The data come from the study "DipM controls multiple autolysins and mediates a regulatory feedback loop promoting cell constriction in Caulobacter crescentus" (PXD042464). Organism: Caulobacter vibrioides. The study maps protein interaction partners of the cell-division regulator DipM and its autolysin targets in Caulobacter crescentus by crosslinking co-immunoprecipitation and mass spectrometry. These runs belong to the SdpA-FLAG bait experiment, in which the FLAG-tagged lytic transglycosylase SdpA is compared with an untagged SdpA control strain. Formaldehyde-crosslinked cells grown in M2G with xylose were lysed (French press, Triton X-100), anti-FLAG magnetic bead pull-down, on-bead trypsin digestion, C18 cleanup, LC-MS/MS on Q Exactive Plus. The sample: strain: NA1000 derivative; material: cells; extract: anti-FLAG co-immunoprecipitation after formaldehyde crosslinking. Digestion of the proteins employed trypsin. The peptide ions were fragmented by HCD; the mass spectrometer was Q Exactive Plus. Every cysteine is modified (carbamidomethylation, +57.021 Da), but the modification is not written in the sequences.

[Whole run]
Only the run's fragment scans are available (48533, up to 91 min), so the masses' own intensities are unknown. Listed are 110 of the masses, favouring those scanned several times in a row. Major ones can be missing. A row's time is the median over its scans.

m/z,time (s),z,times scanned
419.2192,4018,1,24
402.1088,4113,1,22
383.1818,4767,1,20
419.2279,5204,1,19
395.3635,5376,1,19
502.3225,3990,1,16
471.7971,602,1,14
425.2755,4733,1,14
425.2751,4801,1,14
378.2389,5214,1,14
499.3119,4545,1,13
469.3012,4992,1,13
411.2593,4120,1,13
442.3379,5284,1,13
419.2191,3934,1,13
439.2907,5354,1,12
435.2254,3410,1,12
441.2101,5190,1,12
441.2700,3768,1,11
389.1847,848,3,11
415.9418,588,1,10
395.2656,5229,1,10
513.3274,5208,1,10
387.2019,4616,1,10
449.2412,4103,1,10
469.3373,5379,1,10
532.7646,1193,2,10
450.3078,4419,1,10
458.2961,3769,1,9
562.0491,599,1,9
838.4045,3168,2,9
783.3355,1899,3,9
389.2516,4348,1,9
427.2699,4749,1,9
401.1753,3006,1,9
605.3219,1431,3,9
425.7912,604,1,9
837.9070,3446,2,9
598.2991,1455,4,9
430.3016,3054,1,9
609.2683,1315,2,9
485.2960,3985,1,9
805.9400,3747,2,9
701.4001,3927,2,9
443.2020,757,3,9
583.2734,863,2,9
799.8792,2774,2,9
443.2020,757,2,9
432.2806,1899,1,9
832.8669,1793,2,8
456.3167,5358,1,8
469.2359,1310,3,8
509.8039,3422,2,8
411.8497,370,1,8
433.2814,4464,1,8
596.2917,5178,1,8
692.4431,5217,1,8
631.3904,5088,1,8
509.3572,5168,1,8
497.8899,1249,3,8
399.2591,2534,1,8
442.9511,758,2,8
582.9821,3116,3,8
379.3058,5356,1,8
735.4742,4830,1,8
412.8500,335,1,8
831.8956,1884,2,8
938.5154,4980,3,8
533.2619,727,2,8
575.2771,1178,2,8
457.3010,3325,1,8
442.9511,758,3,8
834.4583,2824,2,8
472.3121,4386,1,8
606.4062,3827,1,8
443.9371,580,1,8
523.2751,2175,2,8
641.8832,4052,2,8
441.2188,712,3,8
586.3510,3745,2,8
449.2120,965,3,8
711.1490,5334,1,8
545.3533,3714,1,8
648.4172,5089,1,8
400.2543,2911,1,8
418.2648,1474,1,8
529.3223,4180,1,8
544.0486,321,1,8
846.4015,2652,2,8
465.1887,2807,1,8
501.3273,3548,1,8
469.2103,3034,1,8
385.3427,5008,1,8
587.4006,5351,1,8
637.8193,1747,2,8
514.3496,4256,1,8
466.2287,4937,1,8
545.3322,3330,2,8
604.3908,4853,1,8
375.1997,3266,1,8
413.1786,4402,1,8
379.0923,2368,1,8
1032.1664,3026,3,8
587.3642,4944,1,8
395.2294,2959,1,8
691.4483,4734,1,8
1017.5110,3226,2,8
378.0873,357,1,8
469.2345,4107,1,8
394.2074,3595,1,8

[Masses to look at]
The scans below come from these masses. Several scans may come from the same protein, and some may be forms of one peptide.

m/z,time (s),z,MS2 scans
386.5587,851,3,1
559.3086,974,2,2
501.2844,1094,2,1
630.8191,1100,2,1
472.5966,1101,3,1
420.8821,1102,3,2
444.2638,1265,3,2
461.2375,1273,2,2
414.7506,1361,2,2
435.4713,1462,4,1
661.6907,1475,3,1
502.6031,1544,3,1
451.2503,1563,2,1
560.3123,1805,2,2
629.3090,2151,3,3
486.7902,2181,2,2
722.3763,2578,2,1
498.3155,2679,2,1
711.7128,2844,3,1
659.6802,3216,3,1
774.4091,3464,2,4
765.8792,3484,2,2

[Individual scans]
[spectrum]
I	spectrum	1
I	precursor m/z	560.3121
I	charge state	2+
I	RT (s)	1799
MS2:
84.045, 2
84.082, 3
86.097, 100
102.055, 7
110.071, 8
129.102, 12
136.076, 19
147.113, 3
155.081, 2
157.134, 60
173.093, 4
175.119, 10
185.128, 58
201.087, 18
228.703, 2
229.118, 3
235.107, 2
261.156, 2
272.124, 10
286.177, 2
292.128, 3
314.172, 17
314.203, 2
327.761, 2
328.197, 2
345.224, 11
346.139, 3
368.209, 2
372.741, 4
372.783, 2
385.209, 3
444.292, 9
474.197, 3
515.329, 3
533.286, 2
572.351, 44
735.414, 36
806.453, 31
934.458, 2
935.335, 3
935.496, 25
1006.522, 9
Proposed sequence: LAEAYGAVGIR
ID confidence: high
From: Acetolactate synthase (CCNA_02185, A0A0H3CA17)
Assigned peaks: y1 175.119, y3 345.224, y4 444.292, y5 515.329, y6 572.351, y7 735.414, y7^2 368.209, y8 806.453, y9 935.496, y10 1006.522, b2 185.128, b3 314.172, b4 385.209, y3-NH3 328.197, a2 157.134, a3 286.177, internal AE-CO 173.093, internal AE 201.087, internal AY 235.107, internal AEA 272.124, internal AYG 292.128, imm. E-H2O 84.045, imm. L/I 86.097, imm. E 102.055, imm. Y 136.076

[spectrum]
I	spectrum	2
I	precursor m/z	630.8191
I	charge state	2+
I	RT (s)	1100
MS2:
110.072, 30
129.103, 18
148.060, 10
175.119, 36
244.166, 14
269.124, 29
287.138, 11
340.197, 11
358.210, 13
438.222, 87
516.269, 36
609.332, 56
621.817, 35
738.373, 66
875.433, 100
Proposed sequence: AGTGVHESFTVR
ID confidence: high
From: Large ribosomal subunit protein bL19 (rplS, P58167)
Assigned peaks: y1 175.119, y5 609.332, y6 738.373, y7 875.433, y7^2 438.222, y9^2 516.269, b4 287.138, y3-NH3 358.210, b4-H2O 269.124, precursor-H2O^2 621.817, imm. H 110.072

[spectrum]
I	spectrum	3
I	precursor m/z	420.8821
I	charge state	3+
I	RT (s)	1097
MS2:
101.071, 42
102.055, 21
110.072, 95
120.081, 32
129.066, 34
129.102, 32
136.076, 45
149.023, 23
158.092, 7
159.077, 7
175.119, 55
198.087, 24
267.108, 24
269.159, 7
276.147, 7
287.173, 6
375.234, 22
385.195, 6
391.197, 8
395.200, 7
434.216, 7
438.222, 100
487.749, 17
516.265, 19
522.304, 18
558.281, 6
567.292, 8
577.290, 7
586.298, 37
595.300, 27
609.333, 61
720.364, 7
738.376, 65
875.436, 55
The same neutral mass as scan 2, in a different charge state and at about the same time. The peaks in common include scan 2's y1, y5, y6, y7, y7^2 and y9^2.
Proposed sequence: AGTGVHESFTVR
ID confidence: high
From: Large ribosomal subunit protein bL19 (rplS, P58167)
Assigned peaks: y1 175.119, y3 375.234, y4 522.304, y5 609.333, y6 738.376, y7 875.436, y7^2 438.222, y8^2 487.749, y9^2 516.265, y11^2 595.300, b2 129.066, y1-NH3 158.092, y6-H2O 720.364, y10-NH3^2 558.281, y11-H2O^2 586.298, a2 101.071, internal GT 159.077, internal HE 267.108, internal TGVH 395.200, imm. E 102.055, imm. H 110.072, imm. F 120.081

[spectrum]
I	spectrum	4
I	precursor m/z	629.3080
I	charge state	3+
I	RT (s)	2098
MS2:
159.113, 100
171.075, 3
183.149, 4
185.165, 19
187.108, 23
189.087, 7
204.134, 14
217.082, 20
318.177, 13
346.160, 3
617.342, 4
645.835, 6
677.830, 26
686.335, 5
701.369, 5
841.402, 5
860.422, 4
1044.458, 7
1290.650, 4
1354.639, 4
Proposed sequence: none found

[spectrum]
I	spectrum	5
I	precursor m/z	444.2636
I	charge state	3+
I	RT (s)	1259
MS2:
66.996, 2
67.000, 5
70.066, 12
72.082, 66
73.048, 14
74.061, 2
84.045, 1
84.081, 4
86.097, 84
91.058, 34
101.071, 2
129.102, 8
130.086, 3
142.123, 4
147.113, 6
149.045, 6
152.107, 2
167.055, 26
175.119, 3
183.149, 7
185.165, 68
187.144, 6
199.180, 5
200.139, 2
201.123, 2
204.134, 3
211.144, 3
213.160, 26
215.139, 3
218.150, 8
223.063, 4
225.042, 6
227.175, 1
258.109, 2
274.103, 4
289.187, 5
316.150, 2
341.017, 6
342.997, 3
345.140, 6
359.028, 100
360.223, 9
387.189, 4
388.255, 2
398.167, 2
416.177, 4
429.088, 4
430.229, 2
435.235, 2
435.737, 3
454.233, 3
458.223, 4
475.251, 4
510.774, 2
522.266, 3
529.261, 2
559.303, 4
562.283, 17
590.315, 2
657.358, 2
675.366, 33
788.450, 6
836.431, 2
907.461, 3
Proposed sequence: no reliable match
Some peaks fit a peptide that may have been co-isolated: VLLSDAAAK, 2+, precursor 444.26. Ions: y1 147.113, b2 213.160, y2 218.150, y3 289.187, y4 360.223, y5 475.251, y6 562.283, y7 675.366, y8 788.450

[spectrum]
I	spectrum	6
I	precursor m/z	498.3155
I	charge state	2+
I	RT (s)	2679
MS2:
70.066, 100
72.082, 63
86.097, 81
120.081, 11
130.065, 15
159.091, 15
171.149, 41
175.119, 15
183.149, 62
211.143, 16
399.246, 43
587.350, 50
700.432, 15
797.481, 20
Proposed sequence: VVPLIEAVR
ID confidence: high
From: Dihydropteroate synthase (CCNA_03332, A0A0H3CCU6)
Assigned peaks: y1 175.119, y5 587.350, y6 700.432, y7 797.481, y7^2 399.246, a2 171.149, internal PL-CO 183.149, internal PL 211.143, imm. P 70.066, imm. V 72.082, imm. L/I 86.097

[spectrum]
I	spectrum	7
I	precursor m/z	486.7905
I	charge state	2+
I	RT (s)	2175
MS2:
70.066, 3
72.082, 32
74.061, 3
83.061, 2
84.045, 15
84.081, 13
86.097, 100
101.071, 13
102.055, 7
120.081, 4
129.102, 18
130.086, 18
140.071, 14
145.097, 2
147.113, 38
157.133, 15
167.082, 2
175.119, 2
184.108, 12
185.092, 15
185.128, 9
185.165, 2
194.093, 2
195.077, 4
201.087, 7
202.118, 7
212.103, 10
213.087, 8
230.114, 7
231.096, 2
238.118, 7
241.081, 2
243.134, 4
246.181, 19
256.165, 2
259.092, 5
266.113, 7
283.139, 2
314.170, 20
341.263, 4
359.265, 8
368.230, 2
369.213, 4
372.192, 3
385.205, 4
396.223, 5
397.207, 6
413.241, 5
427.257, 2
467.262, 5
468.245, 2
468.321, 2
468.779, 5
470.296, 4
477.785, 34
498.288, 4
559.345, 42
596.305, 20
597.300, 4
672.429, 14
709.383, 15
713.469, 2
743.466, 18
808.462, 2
Proposed sequence: unknown

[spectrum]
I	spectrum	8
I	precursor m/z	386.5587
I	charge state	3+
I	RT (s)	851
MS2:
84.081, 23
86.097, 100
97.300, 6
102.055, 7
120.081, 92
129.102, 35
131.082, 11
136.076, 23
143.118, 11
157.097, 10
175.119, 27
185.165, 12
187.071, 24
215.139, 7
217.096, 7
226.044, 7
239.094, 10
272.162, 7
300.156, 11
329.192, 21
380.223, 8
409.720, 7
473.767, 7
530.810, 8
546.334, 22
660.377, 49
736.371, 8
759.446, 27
Proposed sequence: VGEIVNGSVKR
ID confidence: high
From: Transcription termination/antitermination protein NusA (nusA, A0A0H3C3M7)
Assigned peaks: y1 175.119, y5 546.334, y6 660.377, y7 759.446, y7^2 380.223, b2 157.097, a2 129.102, internal GE 187.071, internal GEI 300.156, imm. K-NH3 84.081, imm. L/I 86.097, imm. E 102.055

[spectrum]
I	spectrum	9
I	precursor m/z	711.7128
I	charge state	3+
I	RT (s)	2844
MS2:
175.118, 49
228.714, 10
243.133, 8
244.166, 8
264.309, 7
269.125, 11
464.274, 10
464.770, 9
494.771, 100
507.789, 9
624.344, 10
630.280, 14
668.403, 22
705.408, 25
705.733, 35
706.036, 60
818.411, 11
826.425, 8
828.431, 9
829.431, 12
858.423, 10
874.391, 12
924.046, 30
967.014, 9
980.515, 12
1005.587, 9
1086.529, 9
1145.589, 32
Proposed sequence: RVEYGNVIVDLGRGEGIMR
ID confidence: low
From: Transcription termination/antitermination protein NusA (nusA, A0A0H3C3M7), if the peptide is right
Assigned peaks: y1 175.118, y9^2 494.771, b7 818.411, b10 1145.589, b15^2 829.431, y8-NH3 858.423, y10-NH3 1086.529, precursor-NH3^3 706.036

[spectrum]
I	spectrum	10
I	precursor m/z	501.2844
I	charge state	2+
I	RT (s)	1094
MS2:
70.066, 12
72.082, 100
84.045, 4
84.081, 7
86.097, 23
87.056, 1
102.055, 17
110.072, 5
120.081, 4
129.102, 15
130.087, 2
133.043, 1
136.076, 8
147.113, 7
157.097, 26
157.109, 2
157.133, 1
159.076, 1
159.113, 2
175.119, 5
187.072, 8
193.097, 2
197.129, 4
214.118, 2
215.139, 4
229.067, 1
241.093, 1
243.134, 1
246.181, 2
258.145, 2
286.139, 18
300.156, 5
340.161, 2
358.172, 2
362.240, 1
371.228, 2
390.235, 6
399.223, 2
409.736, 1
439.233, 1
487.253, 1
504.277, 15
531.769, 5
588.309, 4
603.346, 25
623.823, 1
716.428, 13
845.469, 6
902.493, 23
Compared with scan 8, this peptide measures about 156.10 Da lighter. Recurring here: that scan's b2. Shifted by that mass: that scan's y5 to 390.235 (y4 here), y6 to 504.277 (y5 here), y7 to 603.346 (y6 here).
Proposed sequence: VGEIVNGSVK
ID confidence: high
From: Transcription termination/antitermination protein NusA (nusA, A0A0H3C3M7)
Assigned peaks: y1 147.113, y2 246.181, y4 390.235, y5 504.277, y6 603.346, y7 716.428, y8 845.469, y9 902.493, b2 157.097, b3 286.139, b4 399.223, y1-NH3 130.087, y5-NH3 487.253, a2 129.102, a3 258.145, a4 371.228, internal GE-CO 159.076, internal GE 187.072, internal VN 214.118, internal EI-CO 215.139, internal EI 243.134, internal GEI 300.156, internal VNGS 358.172, imm. V 72.082, imm. E-H2O 84.045, imm. K-NH3 84.081, imm. L/I 86.097, imm. N 87.056, imm. E 102.055

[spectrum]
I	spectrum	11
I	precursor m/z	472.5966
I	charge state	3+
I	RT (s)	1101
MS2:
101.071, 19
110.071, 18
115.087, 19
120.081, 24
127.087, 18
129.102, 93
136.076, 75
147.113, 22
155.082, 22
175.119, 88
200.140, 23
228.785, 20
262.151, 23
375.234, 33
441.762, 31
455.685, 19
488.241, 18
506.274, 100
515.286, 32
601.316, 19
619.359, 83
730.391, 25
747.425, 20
Proposed sequence: RETKGPQIMLSR
ID confidence: high
From: Transcription termination/antitermination protein NusA (nusA, A0A0H3C3M7)
Assigned peaks: y1 175.119, y2 262.151, y3 375.234, y4 506.274, y5 619.359, y6 747.425, y6-NH3 730.391, internal GP-CO 127.087, internal GP 155.082, imm. Q 101.071

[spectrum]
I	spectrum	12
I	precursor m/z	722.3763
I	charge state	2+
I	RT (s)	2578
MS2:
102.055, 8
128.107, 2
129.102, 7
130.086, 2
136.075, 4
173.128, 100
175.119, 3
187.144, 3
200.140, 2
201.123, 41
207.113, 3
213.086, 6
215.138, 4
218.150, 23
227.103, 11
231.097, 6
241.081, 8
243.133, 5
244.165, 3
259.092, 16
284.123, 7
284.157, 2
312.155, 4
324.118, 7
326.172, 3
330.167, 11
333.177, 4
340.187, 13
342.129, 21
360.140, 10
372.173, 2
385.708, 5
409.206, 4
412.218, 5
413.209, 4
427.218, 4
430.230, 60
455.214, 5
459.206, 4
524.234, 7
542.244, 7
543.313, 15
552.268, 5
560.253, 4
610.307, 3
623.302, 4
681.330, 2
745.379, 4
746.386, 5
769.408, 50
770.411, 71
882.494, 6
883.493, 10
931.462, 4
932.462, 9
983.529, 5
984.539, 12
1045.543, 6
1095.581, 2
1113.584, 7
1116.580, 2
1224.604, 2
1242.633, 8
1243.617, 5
Proposed sequence: none found
Some peaks fit a peptide that may have been co-isolated: SIEETLPELPDAK, 2+, precursor 721.37. Ions: b2 201.123, y2 218.150, b3 330.167, y3 333.177, y4 430.230, b4 459.206, y5 543.313, b5 560.253, y7 769.408, y8 882.494, b11 1224.604

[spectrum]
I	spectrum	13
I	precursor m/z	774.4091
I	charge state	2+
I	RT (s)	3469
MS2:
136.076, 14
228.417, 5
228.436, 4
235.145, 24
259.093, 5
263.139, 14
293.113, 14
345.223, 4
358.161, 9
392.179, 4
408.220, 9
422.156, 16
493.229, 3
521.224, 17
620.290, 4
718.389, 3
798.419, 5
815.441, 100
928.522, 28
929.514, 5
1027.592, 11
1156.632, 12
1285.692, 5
Proposed sequence: VYEEVLPPFEIGR
ID confidence: high
From: Transcription termination/antitermination protein NusA (nusA, A0A0H3C3M7)
Assigned peaks: y3 345.223, y6 718.389, y7 815.441, y7^2 408.220, y8 928.522, y9 1027.592, y10 1156.632, b2 263.139, b3 392.179, b4 521.224, b5 620.290, y7-NH3 798.419, a2 235.145, a4 493.229, internal EE 259.093, internal YE 293.113, internal EEV 358.161, internal YEE 422.156, imm. Y 136.076

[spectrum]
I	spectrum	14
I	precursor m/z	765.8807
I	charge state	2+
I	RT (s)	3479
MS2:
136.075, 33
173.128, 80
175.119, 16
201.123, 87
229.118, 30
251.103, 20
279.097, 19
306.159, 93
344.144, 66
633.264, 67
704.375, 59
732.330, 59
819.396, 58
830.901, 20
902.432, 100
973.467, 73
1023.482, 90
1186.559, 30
Proposed sequence: SIEDLAGLVPDDMR
ID confidence: high
From: Transcription termination/antitermination protein NusA (nusA, A0A0H3C3M7)
Assigned peaks: y1 175.119, y2 306.159, y5 633.264, y6 732.330, y8 902.432, y9 973.467, b2 201.123, a2 173.128, internal DL 229.118

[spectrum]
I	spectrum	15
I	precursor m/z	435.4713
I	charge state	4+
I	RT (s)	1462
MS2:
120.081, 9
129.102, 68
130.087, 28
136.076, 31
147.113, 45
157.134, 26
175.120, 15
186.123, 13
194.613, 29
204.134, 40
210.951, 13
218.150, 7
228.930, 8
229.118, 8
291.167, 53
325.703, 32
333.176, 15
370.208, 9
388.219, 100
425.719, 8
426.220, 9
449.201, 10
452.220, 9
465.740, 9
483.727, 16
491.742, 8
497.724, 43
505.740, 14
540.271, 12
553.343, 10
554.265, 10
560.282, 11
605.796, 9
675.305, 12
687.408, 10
Proposed sequence: VEKHENCLPMIPSGK
ID confidence: high
From: Acetolactate synthase (CCNA_02185, A0A0H3CA17)
Assigned peaks: y1 147.113, y2 204.134, y3 291.167, y4 388.219, y4^2 194.613, b2 229.118, b7^2 449.201, b8^2 505.740, b9^2 554.265, y1-H2O 129.102, y1-NH3 130.087, y2-H2O 186.123, y4-H2O 370.208

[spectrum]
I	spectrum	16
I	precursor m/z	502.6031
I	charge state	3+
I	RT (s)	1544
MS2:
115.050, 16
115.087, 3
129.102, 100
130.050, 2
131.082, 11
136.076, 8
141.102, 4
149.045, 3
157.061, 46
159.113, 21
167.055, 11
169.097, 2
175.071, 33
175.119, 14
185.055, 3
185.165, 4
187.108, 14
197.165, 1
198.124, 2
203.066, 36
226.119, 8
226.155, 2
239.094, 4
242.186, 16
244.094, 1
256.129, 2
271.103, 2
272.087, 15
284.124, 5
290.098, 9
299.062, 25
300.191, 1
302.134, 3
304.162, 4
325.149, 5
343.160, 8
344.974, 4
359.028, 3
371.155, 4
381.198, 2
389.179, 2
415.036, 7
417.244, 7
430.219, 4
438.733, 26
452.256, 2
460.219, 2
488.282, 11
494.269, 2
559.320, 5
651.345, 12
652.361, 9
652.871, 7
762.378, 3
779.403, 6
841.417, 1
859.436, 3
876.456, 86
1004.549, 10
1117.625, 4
Proposed sequence: SDSVIKPQYAIER
ID confidence: high
From: Acetolactate synthase (CCNA_02185, A0A0H3CA17)
Assigned peaks: y1 175.119, y2 304.162, y3 417.244, y4 488.282, y5 651.345, y6 779.403, y7 876.456, y7^2 438.733, y8 1004.549, y9 1117.625, y9^2 559.320, b2 203.066, b3 290.098, y6-NH3 762.378, y6-H2O^2 381.198, y7-NH3 859.436, y7-NH3^2 430.219, y8-NH3^2 494.269, b2-H2O 185.055, b3-H2O 272.087, b4-H2O 371.155, a2 175.071, internal SV-CO 159.113, internal SV-H2O 169.097, internal SV 187.108, internal PQ-CO 198.124, internal PQ 226.119, internal KP 226.155, internal IK 242.186, internal DSV-H2O 284.124, internal SVI 300.191, internal DSV 302.134, internal PQY 389.179, internal PQYA 460.219, imm. Y 136.076

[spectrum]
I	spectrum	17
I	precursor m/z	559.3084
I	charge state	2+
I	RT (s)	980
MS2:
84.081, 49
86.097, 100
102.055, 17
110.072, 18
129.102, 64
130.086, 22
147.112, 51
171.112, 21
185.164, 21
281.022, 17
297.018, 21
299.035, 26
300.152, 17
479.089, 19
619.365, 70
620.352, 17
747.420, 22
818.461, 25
Proposed sequence: LGEAGAPLHPR
ID confidence: fairly high
From: glutathione transferase (CCNA_03185, A0A0H3CBN5)
Assigned peaks: y5 619.365, y7 747.420, y8 818.461, b2 171.112, b3 300.152, imm. L/I 86.097, imm. E 102.055, imm. H 110.072

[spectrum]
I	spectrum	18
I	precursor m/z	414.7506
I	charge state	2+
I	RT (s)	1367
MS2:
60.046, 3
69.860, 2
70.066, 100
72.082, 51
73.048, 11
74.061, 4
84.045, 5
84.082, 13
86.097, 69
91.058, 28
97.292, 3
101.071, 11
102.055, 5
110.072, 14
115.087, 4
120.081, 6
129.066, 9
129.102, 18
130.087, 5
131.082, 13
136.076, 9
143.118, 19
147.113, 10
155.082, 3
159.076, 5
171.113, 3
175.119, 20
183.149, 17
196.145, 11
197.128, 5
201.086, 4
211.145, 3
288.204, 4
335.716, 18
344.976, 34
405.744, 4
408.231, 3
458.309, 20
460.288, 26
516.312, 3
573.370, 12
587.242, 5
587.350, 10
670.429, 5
Proposed sequence: SAPIATLR
ID confidence: fairly high
From: PaaI-family thioesterase (CCNA_03761, A0A0H3CFV5)
Assigned peaks: y1 175.119, y2 288.204, y4 460.288, y5 573.370, y6 670.429, y6^2 335.716, b2 159.076, a1 60.046, a2 131.082, precursor-H2O^2 405.744, internal PI-CO 183.149, internal PI 211.145, imm. P 70.066, imm. T 74.061, imm. L/I 86.097

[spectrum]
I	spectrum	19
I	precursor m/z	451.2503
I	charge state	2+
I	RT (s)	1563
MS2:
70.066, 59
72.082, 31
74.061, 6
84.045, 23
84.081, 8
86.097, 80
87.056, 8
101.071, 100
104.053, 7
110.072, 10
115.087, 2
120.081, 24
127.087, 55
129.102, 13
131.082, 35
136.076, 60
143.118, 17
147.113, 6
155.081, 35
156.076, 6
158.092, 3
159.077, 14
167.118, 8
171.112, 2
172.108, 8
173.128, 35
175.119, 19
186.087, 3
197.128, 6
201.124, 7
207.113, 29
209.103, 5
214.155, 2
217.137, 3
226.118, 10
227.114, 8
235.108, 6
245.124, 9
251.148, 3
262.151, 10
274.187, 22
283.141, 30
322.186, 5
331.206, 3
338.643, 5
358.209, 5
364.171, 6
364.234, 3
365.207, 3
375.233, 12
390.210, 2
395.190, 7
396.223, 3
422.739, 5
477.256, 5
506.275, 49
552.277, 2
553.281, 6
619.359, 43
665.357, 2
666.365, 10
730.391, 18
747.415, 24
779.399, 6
Against scan 11, this peptide measures about 514.28 Da lighter. Shared peaks include scan 11's y1, y2, y3, y4, y5 and y6.
Proposed sequence: GPQIMLSR
ID confidence: high
From: Transcription termination/antitermination protein NusA (nusA, A0A0H3C3M7)
Assigned peaks: y1 175.119, y2 262.151, y3 375.233, y4 506.275, y5 619.359, y6 747.415, y7^2 422.739, b2 155.081, b3 283.141, b4 396.223, y1-NH3 158.092, y2-NH3 245.124, y3-NH3 358.209, y6-NH3 730.391, y6-H2O^2 365.207, a2 127.087, internal LS-CO 173.128, internal LS 201.124, internal PQ 226.118, imm. P 70.066, imm. Q-NH3 84.045, imm. L/I 86.097, imm. Q 101.071, imm. M 104.053

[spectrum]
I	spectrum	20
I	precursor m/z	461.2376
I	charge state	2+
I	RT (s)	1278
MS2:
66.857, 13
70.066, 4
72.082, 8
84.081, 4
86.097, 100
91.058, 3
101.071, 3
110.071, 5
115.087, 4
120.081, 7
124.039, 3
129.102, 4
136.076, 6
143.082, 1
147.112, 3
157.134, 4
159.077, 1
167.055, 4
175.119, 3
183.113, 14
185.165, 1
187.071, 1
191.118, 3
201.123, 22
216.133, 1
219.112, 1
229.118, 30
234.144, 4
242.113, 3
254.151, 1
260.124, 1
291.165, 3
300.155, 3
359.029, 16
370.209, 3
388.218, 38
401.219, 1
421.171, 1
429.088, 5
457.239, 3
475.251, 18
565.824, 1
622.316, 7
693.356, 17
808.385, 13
Proposed sequence: LDAFSPGSK
ID confidence: high
From: Acetolactate synthase (CCNA_02185, A0A0H3CA17)
Assigned peaks: y1 147.112, y2 234.144, y3 291.165, y4 388.218, y5 475.251, y6 622.316, y7 693.356, y8 808.385, b2 229.118, b3 300.155, y1-H2O 129.102, y2-H2O 216.133, y4-H2O 370.209, y5-H2O 457.239, a2 201.123, internal DA-CO 159.077, internal DA 187.071, internal AF-CO 191.118, internal AF 219.112, internal SPG 242.113, internal DAFS 421.171, imm. P 70.066, imm. K-NH3 84.081, imm. L/I 86.097, imm. F 120.081

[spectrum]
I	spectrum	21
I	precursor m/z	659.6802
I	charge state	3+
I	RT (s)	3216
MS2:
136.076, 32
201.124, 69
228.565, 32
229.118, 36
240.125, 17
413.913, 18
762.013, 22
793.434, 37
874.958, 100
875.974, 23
Proposed sequence: VEYGNVIVDLGRGEGIMR
ID confidence: low
From: Transcription termination/antitermination protein NusA (nusA, A0A0H3C3M7), if the peptide is right
Assigned peaks: y15^2 793.434, y16^2 874.958, b2 229.118, a2 201.124, imm. Y 136.076

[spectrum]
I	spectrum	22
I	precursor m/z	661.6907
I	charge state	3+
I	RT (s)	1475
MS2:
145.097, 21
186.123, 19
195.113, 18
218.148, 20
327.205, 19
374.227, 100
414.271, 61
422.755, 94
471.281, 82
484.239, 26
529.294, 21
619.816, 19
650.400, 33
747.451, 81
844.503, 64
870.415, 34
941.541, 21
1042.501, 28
Proposed sequence: TAPTKTEPSEPPPPAPLPR
ID confidence: low
From: phosphoenolpyruvate--protein phosphotransferase (CCNA_00571, A0A0H3C647), if the peptide is right
Assigned peaks: y6 650.400, y7 747.451, y7^2 374.227, y8 844.503, y8^2 422.755, y9^2 471.281, b10 1042.501, a2 145.097, internal PP 195.113

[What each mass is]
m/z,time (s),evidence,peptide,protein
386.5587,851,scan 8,VGEIVNGSVKR,nusA
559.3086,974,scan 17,LGEAGAPLHPR,glutathione transferase (A0A0H3CBN5)
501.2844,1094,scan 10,VGEIVNGSVK,nusA
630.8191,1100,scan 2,AGTGVHESFTVR,rplS
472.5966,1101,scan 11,RETKGPQIMLSR,nusA
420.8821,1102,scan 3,AGTGVHESFTVR,rplS
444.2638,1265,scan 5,not assigned,-
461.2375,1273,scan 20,LDAFSPGSK,Acetolactate synthase (A0A0H3CA17)
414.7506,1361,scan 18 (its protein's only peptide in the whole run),SAPIATLR,PaaI-family thioesterase (A0A0H3CFV5) (rests on one peptide)
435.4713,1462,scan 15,VEKHENCLPMIPSGK,Acetolactate synthase (A0A0H3CA17)
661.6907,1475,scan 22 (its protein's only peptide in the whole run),TAPTKTEPSEPPPPAPLPR (uncertain),"phosphoenolpyruvate--protein phosphotransferase (A0A0H3C647), if the peptide is right (rests on one peptide)"
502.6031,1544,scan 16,SDSVIKPQYAIER,Acetolactate synthase (A0A0H3CA17)
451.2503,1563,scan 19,GPQIMLSR,nusA
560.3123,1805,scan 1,LAEAYGAVGIR,Acetolactate synthase (A0A0H3CA17)
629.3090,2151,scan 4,not assigned,-
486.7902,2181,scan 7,not assigned,-
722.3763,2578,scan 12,not assigned,-
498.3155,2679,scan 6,VVPLIEAVR,Dihydropteroate synthase (A0A0H3CCU6)
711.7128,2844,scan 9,RVEYGNVIVDLGRGEGIMR (uncertain),"nusA, if the peptide is right"
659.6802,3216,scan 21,VEYGNVIVDLGRGEGIMR (uncertain),"nusA, if the peptide is right"
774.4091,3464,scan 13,VYEEVLPPFEIGR,nusA
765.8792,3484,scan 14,SIEDLAGLVPDDMR,nusA

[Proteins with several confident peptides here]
- Scans 1, 15, 16 and 20: 4 peptides of Acetolactate synthase (CCNA_02185, A0A0H3CA17). These scans cover residues 308-316, 385-397, 525-535 and 562-576 of its 601 residues.
- Scans 8, 10, 11, 13, 14 and 19: 6 peptides of Transcription termination/antitermination protein NusA (nusA, A0A0H3C3M7). These scans cover residues 102-114, 144-154, 197-208 and 464-477 of its 548 residues. Scans 9 and 21 may belong here too.